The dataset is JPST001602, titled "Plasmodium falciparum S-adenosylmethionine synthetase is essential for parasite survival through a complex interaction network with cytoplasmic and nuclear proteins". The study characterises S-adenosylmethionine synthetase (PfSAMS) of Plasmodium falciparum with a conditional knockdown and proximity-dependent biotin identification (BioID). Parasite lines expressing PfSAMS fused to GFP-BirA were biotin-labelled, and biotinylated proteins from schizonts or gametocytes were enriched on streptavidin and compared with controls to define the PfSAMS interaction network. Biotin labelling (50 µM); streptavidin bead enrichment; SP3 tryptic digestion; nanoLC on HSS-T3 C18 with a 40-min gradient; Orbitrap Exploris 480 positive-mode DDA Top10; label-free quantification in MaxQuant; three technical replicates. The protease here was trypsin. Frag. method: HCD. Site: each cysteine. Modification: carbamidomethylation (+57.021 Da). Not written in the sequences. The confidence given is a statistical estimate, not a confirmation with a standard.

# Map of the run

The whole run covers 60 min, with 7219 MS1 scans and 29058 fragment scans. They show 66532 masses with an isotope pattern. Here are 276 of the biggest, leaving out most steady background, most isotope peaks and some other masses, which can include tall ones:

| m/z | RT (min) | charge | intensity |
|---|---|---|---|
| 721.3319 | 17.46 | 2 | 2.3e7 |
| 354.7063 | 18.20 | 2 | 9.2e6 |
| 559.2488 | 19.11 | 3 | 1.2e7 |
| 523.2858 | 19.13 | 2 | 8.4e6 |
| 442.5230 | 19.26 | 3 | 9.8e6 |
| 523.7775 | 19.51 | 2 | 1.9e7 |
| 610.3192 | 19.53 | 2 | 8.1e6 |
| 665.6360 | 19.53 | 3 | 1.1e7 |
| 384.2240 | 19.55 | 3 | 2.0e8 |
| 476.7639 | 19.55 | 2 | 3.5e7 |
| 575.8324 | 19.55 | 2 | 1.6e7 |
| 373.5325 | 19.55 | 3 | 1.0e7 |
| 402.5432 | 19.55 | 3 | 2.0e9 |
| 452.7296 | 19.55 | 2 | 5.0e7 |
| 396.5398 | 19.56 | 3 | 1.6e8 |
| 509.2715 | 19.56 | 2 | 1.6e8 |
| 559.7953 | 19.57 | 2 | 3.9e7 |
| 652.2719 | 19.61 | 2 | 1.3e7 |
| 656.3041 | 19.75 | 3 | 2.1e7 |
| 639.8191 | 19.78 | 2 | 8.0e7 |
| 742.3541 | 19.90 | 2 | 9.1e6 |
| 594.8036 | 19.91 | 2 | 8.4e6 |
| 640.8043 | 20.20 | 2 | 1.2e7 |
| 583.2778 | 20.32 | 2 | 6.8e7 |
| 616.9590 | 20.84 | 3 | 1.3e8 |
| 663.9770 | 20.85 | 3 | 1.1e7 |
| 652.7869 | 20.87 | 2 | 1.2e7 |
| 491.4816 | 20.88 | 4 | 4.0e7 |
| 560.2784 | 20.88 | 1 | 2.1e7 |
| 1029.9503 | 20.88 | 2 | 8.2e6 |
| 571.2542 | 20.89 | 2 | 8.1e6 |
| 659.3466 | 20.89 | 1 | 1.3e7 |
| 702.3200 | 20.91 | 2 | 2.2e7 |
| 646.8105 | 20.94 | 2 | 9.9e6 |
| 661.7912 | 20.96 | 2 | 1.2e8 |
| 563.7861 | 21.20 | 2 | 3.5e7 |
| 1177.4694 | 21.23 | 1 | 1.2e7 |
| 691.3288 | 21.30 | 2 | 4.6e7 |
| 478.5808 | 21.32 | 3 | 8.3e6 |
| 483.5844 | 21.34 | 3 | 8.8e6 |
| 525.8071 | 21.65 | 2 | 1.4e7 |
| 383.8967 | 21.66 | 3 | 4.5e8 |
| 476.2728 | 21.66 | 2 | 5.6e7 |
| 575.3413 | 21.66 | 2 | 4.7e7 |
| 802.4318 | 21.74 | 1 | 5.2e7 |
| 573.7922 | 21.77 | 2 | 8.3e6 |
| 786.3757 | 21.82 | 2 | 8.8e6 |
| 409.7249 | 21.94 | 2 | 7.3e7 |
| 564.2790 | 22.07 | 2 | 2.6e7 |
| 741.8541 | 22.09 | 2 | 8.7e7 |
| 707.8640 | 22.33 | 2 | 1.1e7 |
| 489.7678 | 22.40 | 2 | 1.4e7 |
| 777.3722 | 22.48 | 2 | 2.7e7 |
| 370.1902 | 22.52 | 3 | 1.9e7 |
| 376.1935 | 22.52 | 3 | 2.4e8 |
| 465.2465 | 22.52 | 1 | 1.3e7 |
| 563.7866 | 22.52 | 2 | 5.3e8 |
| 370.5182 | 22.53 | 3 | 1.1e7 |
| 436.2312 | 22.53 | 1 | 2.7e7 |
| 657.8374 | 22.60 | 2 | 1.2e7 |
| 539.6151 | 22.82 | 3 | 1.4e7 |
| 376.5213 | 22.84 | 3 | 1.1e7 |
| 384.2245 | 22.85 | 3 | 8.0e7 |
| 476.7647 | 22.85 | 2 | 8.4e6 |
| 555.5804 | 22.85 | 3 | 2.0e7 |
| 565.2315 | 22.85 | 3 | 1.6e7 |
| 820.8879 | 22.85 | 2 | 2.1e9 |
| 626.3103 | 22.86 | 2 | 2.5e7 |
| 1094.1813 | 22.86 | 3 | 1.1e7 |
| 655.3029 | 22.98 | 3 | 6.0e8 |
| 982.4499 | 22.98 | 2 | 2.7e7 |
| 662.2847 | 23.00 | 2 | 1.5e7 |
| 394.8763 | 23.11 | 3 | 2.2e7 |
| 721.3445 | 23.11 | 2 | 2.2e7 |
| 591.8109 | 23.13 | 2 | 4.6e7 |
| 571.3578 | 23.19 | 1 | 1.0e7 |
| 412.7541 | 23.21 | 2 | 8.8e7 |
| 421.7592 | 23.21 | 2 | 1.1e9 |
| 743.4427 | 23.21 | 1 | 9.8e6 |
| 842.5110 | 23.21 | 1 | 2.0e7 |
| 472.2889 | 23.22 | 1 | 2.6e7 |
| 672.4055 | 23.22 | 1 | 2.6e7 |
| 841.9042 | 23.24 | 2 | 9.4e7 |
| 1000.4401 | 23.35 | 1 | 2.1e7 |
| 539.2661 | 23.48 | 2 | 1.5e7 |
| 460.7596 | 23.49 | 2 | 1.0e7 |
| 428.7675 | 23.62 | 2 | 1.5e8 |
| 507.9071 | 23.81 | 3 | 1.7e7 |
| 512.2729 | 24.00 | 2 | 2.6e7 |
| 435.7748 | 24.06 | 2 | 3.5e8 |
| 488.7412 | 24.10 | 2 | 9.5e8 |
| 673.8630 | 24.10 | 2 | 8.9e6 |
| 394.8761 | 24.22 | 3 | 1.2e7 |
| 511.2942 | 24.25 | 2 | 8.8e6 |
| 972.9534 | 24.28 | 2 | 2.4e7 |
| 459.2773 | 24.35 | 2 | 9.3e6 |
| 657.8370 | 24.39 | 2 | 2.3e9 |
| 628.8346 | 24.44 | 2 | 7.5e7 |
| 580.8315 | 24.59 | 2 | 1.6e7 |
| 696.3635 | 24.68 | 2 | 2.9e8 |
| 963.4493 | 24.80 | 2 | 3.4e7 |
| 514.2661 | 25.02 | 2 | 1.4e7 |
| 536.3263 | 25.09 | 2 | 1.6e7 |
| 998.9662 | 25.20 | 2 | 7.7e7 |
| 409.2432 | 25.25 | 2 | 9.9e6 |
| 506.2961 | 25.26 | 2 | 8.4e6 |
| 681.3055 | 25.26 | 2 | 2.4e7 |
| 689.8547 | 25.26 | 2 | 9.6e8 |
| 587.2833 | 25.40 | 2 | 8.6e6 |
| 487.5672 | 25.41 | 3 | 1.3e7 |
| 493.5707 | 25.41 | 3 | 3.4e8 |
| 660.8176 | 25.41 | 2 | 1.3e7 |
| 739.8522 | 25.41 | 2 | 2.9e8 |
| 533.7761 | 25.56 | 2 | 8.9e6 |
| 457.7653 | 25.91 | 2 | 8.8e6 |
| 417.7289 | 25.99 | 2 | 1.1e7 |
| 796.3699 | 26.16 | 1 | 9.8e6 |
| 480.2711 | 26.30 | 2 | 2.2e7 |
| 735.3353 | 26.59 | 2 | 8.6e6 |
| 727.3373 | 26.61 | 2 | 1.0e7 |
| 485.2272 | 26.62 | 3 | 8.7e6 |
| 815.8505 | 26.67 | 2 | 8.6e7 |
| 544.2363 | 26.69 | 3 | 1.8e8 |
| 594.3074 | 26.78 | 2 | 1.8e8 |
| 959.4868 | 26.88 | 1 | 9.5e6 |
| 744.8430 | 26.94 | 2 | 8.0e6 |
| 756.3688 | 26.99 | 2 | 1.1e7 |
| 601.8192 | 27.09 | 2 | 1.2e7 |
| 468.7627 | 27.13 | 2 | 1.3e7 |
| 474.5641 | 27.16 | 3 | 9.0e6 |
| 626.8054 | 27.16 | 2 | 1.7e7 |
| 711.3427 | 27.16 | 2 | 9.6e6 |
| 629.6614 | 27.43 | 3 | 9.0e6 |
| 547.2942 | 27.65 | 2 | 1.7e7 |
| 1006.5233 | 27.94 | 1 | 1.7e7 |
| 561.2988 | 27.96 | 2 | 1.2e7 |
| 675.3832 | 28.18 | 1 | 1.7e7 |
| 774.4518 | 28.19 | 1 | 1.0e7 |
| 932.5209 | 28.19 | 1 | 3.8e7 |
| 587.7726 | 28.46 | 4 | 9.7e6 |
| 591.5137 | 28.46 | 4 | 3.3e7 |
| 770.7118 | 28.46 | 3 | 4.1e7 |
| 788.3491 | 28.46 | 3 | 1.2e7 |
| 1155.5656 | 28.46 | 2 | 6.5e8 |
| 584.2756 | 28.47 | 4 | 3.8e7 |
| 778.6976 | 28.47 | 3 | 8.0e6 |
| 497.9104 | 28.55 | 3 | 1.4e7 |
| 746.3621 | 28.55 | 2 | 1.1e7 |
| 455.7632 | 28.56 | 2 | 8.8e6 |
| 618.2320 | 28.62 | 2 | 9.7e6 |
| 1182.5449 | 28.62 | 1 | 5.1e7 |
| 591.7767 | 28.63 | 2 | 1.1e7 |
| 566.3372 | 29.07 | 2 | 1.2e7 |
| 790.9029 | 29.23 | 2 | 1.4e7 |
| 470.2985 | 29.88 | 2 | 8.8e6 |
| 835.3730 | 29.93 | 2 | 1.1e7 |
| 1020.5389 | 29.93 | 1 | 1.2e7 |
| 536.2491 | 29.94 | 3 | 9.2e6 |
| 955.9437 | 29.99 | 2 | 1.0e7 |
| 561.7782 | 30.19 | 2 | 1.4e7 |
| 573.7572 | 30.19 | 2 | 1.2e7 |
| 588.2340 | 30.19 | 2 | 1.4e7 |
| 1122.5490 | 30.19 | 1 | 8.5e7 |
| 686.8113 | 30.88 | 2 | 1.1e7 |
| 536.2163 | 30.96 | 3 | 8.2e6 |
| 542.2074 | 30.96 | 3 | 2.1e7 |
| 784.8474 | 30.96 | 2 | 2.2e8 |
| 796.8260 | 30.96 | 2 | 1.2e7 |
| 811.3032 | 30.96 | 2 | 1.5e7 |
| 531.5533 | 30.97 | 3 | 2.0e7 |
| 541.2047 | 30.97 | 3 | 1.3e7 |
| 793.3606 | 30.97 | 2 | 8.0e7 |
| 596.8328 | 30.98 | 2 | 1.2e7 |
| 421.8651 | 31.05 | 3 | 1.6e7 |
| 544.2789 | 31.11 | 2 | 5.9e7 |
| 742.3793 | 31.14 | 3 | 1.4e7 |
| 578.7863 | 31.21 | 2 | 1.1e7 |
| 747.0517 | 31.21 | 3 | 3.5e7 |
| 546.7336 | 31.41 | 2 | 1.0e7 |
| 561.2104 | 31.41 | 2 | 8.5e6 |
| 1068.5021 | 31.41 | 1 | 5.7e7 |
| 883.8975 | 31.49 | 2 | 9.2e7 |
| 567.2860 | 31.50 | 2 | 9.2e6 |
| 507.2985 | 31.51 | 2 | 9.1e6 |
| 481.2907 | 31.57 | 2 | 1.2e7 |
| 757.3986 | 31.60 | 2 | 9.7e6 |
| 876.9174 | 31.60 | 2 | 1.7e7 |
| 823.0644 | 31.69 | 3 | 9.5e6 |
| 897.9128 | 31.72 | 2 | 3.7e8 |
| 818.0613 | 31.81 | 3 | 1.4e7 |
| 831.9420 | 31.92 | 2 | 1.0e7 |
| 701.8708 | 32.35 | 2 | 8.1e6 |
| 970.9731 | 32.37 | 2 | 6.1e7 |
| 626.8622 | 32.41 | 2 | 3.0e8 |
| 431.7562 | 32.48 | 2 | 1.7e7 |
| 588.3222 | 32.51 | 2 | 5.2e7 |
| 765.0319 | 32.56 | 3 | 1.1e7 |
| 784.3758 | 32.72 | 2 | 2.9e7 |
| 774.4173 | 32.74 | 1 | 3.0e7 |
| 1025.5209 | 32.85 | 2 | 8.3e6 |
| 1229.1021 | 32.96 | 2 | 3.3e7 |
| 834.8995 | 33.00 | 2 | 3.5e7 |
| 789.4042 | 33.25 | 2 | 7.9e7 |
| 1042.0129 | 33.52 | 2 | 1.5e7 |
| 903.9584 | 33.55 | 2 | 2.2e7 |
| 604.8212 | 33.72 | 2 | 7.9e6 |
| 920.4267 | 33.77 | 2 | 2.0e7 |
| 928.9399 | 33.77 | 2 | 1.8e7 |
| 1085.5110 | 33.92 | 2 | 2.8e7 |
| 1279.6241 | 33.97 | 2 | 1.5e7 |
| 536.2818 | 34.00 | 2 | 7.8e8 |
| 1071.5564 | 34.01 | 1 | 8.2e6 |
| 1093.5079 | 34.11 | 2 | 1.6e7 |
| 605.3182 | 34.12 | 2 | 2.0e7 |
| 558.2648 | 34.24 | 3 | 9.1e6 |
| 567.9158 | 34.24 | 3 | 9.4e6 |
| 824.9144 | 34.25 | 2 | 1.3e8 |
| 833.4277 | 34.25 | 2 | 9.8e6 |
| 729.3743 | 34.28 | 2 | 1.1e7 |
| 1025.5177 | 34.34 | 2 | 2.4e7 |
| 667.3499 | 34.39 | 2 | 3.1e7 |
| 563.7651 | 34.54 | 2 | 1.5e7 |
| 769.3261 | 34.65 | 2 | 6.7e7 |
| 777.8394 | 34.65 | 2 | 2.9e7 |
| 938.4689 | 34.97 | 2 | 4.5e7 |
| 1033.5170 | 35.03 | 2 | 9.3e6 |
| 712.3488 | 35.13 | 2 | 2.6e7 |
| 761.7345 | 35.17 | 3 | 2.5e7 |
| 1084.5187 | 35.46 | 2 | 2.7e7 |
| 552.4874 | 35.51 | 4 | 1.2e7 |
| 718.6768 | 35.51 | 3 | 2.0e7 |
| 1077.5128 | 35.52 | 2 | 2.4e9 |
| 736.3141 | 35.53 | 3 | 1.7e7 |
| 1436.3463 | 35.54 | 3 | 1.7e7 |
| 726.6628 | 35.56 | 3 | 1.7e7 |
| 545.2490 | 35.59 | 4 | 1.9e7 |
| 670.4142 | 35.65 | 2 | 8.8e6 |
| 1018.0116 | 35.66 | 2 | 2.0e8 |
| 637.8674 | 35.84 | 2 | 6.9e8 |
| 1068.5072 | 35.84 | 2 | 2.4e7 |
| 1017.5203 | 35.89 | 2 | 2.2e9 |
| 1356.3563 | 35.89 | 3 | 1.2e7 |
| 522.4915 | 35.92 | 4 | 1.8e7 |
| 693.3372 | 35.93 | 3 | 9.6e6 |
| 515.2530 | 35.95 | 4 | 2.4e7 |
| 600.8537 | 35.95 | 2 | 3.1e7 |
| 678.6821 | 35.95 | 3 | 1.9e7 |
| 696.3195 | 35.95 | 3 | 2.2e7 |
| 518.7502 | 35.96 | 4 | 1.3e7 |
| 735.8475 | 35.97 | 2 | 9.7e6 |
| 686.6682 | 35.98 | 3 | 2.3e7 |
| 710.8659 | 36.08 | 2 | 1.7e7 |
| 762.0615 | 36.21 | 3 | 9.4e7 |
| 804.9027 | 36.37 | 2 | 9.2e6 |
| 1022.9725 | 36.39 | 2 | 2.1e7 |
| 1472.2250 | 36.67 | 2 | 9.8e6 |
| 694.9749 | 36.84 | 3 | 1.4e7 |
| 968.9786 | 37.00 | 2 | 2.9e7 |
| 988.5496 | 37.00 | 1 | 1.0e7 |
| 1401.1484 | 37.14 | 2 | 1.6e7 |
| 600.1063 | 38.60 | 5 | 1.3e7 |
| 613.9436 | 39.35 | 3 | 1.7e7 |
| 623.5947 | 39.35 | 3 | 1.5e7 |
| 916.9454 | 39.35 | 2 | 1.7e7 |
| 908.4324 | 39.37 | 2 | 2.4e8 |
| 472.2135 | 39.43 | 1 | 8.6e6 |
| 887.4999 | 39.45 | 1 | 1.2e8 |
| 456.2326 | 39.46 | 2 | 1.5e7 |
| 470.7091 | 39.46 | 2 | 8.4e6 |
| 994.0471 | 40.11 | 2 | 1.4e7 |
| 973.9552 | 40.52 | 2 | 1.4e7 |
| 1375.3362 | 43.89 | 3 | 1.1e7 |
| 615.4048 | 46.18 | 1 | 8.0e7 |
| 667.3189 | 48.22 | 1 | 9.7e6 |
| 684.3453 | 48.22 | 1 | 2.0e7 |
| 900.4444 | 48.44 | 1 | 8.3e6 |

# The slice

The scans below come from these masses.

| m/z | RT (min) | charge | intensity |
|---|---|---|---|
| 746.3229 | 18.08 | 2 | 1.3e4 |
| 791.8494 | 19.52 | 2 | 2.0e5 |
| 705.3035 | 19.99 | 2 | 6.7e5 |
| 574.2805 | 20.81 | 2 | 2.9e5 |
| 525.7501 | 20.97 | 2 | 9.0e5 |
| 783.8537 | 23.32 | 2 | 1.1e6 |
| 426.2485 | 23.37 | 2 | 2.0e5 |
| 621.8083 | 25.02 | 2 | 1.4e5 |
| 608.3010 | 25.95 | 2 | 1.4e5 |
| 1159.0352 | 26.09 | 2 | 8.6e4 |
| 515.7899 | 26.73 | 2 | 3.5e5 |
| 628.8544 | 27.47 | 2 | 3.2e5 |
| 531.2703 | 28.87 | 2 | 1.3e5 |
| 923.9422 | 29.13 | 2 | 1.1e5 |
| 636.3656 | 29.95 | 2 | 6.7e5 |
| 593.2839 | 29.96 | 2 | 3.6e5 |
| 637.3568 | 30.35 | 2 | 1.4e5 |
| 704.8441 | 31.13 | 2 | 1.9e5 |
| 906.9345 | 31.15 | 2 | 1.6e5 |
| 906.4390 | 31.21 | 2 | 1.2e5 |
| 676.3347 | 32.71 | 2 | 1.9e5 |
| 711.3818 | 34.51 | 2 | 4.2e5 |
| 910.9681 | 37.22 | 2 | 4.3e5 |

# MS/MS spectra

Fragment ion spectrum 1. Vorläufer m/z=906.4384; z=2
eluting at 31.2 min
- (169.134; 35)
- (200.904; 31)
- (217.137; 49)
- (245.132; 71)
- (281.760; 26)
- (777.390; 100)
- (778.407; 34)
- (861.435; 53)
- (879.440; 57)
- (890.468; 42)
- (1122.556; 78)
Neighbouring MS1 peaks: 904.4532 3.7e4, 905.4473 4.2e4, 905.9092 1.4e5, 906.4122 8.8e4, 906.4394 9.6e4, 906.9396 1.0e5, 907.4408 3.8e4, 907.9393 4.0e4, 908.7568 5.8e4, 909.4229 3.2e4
Peak annotations: 217.137 (a2), 245.132 (b2), 861.435 (y8), 1122.556 (y10)
Suggested sequence: LMVSCVFNGGETIQEK, tentative

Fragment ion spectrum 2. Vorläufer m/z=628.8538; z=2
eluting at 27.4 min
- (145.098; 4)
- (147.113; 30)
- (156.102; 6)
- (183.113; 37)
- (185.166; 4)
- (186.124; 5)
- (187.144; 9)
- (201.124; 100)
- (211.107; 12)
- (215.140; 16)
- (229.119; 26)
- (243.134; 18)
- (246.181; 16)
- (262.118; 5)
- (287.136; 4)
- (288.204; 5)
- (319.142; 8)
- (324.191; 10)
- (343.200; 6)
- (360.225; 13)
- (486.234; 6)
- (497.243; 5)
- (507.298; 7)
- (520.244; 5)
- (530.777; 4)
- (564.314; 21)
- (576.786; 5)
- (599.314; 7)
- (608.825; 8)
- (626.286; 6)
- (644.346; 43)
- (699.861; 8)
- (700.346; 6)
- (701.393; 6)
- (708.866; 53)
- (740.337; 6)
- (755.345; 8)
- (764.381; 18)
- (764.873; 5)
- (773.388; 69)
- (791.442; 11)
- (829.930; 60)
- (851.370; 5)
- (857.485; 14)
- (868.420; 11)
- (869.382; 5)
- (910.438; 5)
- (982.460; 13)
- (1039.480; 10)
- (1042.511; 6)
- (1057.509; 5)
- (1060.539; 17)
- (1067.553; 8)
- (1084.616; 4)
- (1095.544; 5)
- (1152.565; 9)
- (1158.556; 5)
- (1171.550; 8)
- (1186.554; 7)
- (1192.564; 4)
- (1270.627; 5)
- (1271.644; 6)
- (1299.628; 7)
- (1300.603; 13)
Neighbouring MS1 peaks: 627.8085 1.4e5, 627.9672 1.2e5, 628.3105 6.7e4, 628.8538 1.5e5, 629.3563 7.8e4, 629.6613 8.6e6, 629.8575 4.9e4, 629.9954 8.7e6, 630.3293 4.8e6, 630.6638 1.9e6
Peak annotations: 145.098 (a2), 287.136 (b4), 288.204 (y2), 701.393 (y6), 857.485 (y8), 1084.616 (y11)
Suggested sequence: TAGGIGVAVQDIR, fairly confident

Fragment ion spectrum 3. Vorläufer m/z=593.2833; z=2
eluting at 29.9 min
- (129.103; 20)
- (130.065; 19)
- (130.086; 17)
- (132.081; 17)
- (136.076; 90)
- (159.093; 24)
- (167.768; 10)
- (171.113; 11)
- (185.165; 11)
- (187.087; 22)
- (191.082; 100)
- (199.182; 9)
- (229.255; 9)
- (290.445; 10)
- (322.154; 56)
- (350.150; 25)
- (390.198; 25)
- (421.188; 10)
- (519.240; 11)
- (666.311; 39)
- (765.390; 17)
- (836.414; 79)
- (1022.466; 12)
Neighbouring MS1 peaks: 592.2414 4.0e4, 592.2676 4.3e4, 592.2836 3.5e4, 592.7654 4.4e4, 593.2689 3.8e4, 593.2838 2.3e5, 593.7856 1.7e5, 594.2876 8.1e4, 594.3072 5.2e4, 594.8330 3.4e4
Peak annotations: 129.103 (y1-H2O), 130.086 (y1-NH3), 136.076 (imm Y), 159.093 (imm W), 171.113 (int. AV), 322.154 (a2), 350.150 (b2), 390.198 (y3), 421.188 (b3), 519.240 (y4), 666.311 (y5), 836.414 (y7)
Suggested sequence: YWAVFENEK, confident

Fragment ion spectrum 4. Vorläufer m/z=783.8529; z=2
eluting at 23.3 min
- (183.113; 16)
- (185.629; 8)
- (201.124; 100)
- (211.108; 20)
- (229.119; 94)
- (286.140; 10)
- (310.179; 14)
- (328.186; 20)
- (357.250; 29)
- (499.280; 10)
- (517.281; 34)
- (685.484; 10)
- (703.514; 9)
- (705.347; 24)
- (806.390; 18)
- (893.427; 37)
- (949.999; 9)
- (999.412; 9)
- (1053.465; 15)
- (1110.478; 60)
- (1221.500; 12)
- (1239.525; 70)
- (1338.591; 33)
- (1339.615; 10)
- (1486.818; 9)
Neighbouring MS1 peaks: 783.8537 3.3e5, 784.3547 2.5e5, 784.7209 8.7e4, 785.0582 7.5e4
Peak annotations: 201.124 (a2), 211.108 (b2-H2O), 229.119 (b2), 286.140 (int. VEG), 310.179 (b3-H2O), 328.186 (b3), 357.250 (y3), 517.281 (y4), 705.347 (y6), 806.390 (y7), 893.427 (y8), 1053.465 (y9), 1110.478 (y10), 1221.500 (y11-H2O), 1239.525 (y11), 1338.591 (y12)
Suggested sequence: EVVEGCSTGMCPLK, confident

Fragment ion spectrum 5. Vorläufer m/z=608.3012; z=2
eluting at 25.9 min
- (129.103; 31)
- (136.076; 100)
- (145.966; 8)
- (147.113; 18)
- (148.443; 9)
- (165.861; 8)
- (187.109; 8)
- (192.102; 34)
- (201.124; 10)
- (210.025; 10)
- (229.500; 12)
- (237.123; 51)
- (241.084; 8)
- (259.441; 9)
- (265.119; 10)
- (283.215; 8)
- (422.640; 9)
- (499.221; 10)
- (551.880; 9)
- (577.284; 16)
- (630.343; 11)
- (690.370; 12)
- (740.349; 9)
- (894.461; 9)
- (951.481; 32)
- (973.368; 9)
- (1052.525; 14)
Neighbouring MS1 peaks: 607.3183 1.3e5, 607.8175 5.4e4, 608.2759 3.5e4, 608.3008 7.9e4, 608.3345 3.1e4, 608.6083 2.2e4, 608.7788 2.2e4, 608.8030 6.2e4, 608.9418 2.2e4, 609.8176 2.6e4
Peak annotations: 129.103 (y1-H2O), 136.076 (imm Y), 147.113 (y1), 187.109 (int. SV), 201.124 (int. IS), 237.123 (a2), 265.119 (b2), 577.284 (y5), 690.370 (y6), 894.461 (y8), 951.481 (y9), 1052.525 (y10)
Suggested sequence: YTGGFISVEDK, confident

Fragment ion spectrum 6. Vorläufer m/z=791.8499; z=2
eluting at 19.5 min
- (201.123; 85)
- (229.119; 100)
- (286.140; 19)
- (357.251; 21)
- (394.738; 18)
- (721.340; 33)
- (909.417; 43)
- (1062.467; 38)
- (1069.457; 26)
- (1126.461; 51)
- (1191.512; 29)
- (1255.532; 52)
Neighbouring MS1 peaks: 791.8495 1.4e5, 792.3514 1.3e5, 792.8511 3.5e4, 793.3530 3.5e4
Relative to scan 4, this peptide measures about 15.99 Da heavier. Shared peaks include that scan's b2 and y3. Moved by the same mass: that scan's y6 to 721.340, y8 to 909.417, y9 to 1069.457, y10 to 1126.461, y11 to 1255.532.
Peak annotations: 201.123 (a2), 229.119 (b2), 286.140 (int. VEG), 357.251 (y3), 721.340 (y6), 909.417 (y8), 1062.467 (y10-CH4SO), 1069.457 (y9), 1126.461 (y10), 1191.512 (y11-CH4SO), 1255.532 (y11)
Suggested sequence: EVVEGCSTGM(ox)CPLK, confident

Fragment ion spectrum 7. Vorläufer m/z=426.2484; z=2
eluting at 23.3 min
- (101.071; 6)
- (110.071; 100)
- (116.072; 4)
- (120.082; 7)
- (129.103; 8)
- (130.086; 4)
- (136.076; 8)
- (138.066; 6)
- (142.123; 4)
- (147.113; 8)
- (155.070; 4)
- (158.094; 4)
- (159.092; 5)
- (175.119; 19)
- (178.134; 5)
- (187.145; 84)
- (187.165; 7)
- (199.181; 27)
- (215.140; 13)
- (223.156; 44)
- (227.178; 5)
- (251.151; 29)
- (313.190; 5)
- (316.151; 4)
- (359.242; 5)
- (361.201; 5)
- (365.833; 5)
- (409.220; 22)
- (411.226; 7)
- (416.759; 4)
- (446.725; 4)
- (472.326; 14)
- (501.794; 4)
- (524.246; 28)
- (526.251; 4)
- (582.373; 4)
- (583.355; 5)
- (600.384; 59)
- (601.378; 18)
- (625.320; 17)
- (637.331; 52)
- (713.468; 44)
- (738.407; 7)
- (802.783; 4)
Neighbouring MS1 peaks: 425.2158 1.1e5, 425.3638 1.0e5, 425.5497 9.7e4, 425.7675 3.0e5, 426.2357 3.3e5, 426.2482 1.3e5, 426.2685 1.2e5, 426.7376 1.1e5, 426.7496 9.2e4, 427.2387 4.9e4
Peak annotations: 129.103 (y1-H2O), 130.086 (y1-NH3), 136.076 (imm Y), 147.113 (y1), 199.181 (a2), 227.178 (b2), 411.226 (y3), 526.251 (y4), 625.320 (y5), 738.407 (y6)
Suggested sequence: LLVDTYK, fairly confident

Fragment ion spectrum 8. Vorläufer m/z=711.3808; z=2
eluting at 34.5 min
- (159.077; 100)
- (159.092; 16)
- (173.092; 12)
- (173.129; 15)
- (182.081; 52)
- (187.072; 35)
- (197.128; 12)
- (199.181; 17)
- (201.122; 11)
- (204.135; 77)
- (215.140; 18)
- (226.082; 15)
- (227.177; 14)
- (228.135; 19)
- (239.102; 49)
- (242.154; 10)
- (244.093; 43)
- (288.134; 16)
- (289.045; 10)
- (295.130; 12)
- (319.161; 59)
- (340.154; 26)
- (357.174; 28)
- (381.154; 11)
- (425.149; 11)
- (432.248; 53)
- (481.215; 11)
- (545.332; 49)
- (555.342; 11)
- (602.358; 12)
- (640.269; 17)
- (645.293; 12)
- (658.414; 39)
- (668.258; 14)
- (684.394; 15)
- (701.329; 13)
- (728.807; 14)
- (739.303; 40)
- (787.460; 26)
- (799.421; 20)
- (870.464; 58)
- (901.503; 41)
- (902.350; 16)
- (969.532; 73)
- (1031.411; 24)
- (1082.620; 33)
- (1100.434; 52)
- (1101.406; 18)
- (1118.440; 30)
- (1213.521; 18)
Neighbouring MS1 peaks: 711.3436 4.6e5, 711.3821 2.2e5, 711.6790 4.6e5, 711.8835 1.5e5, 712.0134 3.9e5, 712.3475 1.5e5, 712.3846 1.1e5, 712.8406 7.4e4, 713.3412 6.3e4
Peak annotations: 182.081 (y1), 239.102 (y2), 340.154 (y3), 555.342 (b5), 684.394 (b6), 799.421 (b7), 870.464 (b8), 969.532 (b9), 1082.620 (b10)
Suggested sequence: KLEALEDAVLTGY, confident

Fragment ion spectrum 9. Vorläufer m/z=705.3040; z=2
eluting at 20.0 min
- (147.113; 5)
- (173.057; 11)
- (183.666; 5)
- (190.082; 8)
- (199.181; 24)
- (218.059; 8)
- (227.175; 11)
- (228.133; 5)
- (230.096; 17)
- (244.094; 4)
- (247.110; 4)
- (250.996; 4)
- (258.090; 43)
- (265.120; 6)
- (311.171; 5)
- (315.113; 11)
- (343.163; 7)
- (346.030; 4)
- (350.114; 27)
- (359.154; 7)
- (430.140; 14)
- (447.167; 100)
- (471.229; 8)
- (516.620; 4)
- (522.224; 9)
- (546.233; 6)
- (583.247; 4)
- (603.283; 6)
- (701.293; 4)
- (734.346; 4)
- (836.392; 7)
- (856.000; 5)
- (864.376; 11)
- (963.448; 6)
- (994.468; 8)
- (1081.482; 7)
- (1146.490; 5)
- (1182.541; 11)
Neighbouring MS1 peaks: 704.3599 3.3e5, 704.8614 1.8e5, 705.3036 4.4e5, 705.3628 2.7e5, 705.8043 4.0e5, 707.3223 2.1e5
Peak annotations: 173.057 (y2-NH3), 190.082 (y2), 218.059 (int. CG), 228.133 (int. QV), 230.096 (int. PC-CO), 244.094 (int. QD), 247.110 (b2-H2O), 258.090 (int. PC), 265.120 (b2), 315.113 (int. PCG), 343.163 (int. VQD), 350.114 (y3), 359.154 (int. TEQ), 430.140 (y4-NH3), 447.167 (y4), 522.224 (b4), 546.233 (y5), 603.283 (b5-H2O), 864.376 (b7), 963.448 (b8)
Suggested sequence: YTEQVQDVPCGN, confident

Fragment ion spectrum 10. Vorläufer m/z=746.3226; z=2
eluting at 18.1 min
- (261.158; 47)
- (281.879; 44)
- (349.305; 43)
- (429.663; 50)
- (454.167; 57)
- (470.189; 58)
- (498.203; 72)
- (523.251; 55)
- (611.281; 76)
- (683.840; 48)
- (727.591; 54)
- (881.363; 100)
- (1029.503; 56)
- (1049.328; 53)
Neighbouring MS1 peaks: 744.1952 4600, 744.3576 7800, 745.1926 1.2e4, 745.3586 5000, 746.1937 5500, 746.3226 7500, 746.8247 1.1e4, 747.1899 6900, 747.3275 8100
Peak annotations: 261.158 (y2), 498.203 (b5), 523.251 (y4), 611.281 (b6), 881.363 (y8)
Suggested sequence: SGDTHLGGEDFDNK, fairly confident

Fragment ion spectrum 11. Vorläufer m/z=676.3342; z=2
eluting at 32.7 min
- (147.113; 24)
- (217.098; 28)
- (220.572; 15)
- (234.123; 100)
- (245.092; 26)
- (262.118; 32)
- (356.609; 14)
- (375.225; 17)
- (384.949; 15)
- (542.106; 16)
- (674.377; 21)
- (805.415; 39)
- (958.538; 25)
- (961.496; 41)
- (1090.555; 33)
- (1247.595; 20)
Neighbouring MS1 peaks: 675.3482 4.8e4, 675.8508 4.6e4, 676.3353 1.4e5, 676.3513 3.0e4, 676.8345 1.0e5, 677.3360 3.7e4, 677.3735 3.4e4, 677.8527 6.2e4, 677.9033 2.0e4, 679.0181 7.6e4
Peak annotations: 147.113 (y1), 234.123 (a2), 245.092 (b2-NH3), 262.118 (b2), 375.225 (y3), 674.377 (y6), 805.415 (y7), 961.496 (y9), 1090.555 (y10)
Suggested sequence: NFEGVMEGIVEK, confident

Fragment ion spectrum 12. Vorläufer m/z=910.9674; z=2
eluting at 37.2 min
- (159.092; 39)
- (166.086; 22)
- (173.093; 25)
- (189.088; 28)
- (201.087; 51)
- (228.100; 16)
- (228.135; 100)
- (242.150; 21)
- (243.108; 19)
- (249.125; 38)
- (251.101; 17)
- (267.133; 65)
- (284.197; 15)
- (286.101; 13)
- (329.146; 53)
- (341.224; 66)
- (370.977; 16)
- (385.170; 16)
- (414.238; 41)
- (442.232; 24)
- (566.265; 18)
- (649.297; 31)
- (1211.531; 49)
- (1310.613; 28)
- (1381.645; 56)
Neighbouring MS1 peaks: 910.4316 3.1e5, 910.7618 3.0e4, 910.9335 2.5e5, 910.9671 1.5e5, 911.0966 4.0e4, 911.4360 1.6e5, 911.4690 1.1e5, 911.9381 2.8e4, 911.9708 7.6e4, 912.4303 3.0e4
Peak annotations: 228.135 (b2), 284.197 (int. LVA), 341.224 (b3), 649.297 (y6), 1211.531 (y11), 1310.613 (y12), 1381.645 (y13)
Suggested sequence: LNLVAVSDFNVGAMENK, fairly confident

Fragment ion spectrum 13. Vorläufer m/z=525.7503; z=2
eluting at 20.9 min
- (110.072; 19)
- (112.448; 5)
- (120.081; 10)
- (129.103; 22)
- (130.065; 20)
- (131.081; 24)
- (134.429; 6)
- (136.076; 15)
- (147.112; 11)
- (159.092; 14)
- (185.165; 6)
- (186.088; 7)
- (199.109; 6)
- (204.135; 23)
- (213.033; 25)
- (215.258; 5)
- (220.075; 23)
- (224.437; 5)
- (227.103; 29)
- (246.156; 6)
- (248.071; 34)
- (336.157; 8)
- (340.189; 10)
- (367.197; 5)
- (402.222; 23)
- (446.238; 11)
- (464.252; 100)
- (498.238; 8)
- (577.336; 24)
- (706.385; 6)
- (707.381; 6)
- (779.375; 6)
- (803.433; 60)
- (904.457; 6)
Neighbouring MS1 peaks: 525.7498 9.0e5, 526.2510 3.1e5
Peak annotations: 129.103 (y1-H2O), 136.076 (imm Y), 147.112 (y1), 199.109 (int. PE-CO), 204.135 (y2), 220.075 (a2), 227.103 (int. PE), 248.071 (b2), 340.189 (int. PEI), 367.197 (y3), 402.222 (y7++), 446.238 (y4-H2O), 464.252 (y4), 577.336 (y5), 706.385 (y6), 803.433 (y7)
Suggested sequence: SCPEIPYGK, confident

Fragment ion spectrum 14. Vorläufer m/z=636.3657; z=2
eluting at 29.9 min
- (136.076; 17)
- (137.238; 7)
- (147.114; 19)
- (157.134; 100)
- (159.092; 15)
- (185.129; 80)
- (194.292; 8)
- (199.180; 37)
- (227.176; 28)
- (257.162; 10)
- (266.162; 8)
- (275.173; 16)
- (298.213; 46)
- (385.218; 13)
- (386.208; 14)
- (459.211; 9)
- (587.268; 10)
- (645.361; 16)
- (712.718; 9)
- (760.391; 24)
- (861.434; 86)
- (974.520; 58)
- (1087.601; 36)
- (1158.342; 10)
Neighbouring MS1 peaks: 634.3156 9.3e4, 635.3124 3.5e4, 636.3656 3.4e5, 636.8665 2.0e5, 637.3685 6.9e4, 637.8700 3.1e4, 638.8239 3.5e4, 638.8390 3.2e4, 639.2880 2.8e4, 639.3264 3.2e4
Peak annotations: 147.114 (y1), 157.134 (a2), 185.129 (b2), 199.180 (int. IL-CO), 227.176 (int. IL), 257.162 (y2-H2O), 275.173 (y2), 298.213 (b3), 386.208 (y3-NH3), 459.211 (int. LTDE), 645.361 (y5), 760.391 (y6), 861.434 (y7), 974.520 (y8), 1087.601 (y9)
Suggested sequence: AILLTDELQQK, confident

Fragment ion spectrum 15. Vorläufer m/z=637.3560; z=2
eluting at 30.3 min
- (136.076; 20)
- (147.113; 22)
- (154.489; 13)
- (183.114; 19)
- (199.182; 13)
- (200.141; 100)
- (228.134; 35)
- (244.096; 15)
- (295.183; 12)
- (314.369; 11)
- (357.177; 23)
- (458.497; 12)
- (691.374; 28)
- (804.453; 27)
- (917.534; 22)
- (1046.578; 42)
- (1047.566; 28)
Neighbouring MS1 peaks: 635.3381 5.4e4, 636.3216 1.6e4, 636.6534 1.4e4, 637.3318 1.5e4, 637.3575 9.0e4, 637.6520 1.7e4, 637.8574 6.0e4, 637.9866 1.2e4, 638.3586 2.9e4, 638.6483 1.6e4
Peak annotations: 147.113 (y1), 200.141 (a2), 228.134 (b2), 357.177 (b3), 691.374 (y6), 804.453 (y7), 917.534 (y8), 1046.578 (y9)
Suggested sequence: NIELLSNETLK, confident

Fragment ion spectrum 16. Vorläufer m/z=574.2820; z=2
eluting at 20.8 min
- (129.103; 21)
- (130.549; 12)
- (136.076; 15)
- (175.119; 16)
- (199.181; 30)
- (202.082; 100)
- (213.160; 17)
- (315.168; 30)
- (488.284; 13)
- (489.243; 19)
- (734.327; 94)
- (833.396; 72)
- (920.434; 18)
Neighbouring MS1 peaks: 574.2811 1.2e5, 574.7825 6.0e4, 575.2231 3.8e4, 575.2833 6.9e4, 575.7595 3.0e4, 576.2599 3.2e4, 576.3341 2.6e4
Peak annotations: 175.119 (y1), 202.082 (b2), 213.160 (int. IV), 315.168 (b3), 489.243 (y4), 734.327 (y6), 833.396 (y7)
Suggested sequence: SNIVNMANER, confident

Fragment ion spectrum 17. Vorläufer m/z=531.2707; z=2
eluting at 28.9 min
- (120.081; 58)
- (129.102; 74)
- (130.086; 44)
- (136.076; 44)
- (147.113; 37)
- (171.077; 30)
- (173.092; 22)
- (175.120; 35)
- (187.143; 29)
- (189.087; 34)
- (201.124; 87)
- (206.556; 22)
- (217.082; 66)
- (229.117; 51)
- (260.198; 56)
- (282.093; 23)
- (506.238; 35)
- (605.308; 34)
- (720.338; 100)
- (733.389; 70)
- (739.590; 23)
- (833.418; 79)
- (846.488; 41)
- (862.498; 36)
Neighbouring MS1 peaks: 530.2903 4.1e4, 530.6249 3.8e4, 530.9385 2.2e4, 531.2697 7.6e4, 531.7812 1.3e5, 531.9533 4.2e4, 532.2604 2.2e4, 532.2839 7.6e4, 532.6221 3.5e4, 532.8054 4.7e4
Peak annotations: none
Suggested sequence: not identified

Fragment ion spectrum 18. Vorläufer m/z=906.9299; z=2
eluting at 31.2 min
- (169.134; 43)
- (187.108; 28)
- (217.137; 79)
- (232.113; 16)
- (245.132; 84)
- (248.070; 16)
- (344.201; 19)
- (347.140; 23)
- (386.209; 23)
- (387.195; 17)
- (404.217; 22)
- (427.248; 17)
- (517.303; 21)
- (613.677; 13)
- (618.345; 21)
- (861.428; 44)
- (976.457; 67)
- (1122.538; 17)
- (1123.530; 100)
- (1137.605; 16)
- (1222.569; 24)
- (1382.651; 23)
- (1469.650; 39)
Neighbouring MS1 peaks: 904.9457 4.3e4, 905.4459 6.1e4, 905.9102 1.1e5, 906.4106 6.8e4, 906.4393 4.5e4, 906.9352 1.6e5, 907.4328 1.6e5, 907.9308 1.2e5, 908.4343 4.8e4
Peak annotations: 187.108 (int. VS), 217.137 (a2), 245.132 (b2), 248.070 (int. SC), 344.201 (b3), 347.140 (int. VSC), 386.209 (y3-H2O), 387.195 (y3-NH3), 404.217 (y3), 517.303 (y4), 618.345 (y5), 861.428 (y8), 976.457 (y9), 1123.530 (y10), 1382.651 (y12), 1469.650 (y13)
Suggested sequence: LMVSCVFN(deam)GGETIQEK, confident

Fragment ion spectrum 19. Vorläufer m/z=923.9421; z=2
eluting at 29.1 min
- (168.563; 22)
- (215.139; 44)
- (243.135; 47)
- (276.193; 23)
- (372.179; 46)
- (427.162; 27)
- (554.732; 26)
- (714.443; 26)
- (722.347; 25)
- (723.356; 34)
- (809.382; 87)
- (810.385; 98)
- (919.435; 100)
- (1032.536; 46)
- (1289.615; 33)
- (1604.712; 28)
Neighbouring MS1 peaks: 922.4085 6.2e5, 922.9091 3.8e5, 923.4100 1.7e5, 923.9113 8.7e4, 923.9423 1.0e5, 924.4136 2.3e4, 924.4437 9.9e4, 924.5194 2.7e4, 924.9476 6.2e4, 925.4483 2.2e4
Peak annotations: 215.139 (a2), 243.135 (b2), 372.179 (b3), 919.435 (y8), 1032.536 (y9), 1289.615 (y11), 1604.712 (y13)
Suggested sequence: IEEWEQIGNTEELEK, fairly confident

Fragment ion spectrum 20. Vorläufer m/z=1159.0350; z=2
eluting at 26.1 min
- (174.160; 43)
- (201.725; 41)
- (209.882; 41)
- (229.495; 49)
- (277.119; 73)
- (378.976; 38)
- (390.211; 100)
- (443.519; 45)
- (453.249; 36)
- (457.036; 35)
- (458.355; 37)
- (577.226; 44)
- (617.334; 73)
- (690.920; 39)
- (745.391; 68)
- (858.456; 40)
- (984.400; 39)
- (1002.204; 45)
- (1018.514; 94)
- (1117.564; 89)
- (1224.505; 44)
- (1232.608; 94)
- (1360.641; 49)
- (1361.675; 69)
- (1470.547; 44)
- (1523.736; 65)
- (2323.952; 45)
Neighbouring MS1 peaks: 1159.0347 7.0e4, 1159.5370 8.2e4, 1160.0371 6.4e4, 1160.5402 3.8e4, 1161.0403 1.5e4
Peak annotations: 277.119 (b2), 390.211 (y3), 617.334 (y5), 745.391 (y6), 1018.514 (y8), 1117.564 (y9), 1232.608 (y10), 1360.641 (y11), 1523.736 (y12)
Suggested sequence: FESQGGSTYQDVCLQNIQSR, fairly confident

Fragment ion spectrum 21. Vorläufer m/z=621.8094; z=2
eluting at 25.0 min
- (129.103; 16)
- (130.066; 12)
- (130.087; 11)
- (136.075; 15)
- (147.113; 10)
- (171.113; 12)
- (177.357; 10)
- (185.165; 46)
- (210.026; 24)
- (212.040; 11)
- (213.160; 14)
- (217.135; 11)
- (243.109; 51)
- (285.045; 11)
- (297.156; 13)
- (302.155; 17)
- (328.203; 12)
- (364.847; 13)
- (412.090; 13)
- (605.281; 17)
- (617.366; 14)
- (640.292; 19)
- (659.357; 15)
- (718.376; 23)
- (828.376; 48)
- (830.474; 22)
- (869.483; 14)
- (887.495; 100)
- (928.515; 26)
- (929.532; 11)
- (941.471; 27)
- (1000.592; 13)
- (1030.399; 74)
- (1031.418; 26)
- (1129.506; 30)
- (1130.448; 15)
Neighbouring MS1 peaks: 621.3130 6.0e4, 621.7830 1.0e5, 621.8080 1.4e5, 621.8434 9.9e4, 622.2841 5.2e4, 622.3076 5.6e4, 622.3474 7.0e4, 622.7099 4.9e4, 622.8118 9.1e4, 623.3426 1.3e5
Peak annotations: 129.103 (y1-H2O), 130.087 (y1-NH3), 136.075 (imm Y), 147.113 (y1), 171.113 (b2), 302.155 (b3), 640.292 (y5), 828.376 (y7), 941.471 (y8), 1129.506 (y10)
Suggested sequence: LGMLSTYDQSK, confident

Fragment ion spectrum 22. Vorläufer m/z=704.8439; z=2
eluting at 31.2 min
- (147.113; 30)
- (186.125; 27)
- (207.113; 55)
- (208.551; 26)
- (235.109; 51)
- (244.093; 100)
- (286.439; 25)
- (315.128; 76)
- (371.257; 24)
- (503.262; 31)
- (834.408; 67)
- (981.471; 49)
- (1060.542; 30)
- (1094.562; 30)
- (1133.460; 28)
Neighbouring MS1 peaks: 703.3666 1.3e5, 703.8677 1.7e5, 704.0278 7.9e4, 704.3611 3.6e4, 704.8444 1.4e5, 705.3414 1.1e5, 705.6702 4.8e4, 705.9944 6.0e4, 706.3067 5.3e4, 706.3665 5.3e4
Peak annotations: 147.113 (y1), 244.093 (b2), 315.128 (b3), 834.408 (y7), 981.471 (y8), 1094.562 (y9)
Suggested sequence: NEALFMNN(deam)VIDK, tentative; or NEALFMN(deam)NVIDK, tentative
The peaks do not settle the modification site.

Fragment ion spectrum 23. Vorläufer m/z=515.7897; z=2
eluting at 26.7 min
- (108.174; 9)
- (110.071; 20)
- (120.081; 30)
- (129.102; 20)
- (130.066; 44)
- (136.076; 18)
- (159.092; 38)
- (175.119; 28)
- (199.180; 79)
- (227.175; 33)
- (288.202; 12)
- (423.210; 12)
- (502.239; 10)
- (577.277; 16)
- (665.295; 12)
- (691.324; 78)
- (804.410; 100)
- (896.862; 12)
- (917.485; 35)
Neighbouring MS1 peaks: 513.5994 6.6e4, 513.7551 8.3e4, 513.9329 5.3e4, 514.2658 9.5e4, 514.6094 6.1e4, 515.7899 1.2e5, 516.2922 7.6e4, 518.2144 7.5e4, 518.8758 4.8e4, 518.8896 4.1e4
Peak annotations: 175.119 (y1), 199.180 (a2), 227.175 (b2), 288.202 (y2), 577.277 (y4), 691.324 (y5), 804.410 (y6), 917.485 (y7)
Suggested sequence: ILINECLR, confident

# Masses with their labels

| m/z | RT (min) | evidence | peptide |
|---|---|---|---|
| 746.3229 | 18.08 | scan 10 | SGDTHLGGEDFDNK |
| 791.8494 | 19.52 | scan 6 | EVVEGCSTGM(ox)CPLK |
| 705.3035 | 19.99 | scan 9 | YTEQVQDVPCGN |
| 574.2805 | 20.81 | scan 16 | SNIVNMANER |
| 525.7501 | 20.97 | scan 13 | SCPEIPYGK |
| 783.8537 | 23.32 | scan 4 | EVVEGCSTGMCPLK |
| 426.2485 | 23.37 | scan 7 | LLVDTYK |
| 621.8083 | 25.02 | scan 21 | LGMLSTYDQSK |
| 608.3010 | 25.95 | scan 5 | YTGGFISVEDK |
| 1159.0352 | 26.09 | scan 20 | FESQGGSTYQDVCLQNIQSR |
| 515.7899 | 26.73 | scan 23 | ILINECLR |
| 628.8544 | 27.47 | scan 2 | TAGGIGVAVQDIR |
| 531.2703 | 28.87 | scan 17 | unknown |
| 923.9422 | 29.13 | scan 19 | IEEWEQIGNTEELEK |
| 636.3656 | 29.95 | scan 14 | AILLTDELQQK |
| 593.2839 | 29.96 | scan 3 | YWAVFENEK |
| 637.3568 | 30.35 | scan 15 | NIELLSNETLK |
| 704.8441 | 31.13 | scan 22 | NEALFMNN(deam)VIDK (site uncertain) |
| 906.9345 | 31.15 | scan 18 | LMVSCVFN(deam)GGETIQEK |
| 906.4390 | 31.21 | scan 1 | LMVSCVFNGGETIQEK (uncertain) |
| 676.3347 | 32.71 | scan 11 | NFEGVMEGIVEK |
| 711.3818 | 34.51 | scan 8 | KLEALEDAVLTGY |
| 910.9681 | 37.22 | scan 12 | LNLVAVSDFNVGAMENK |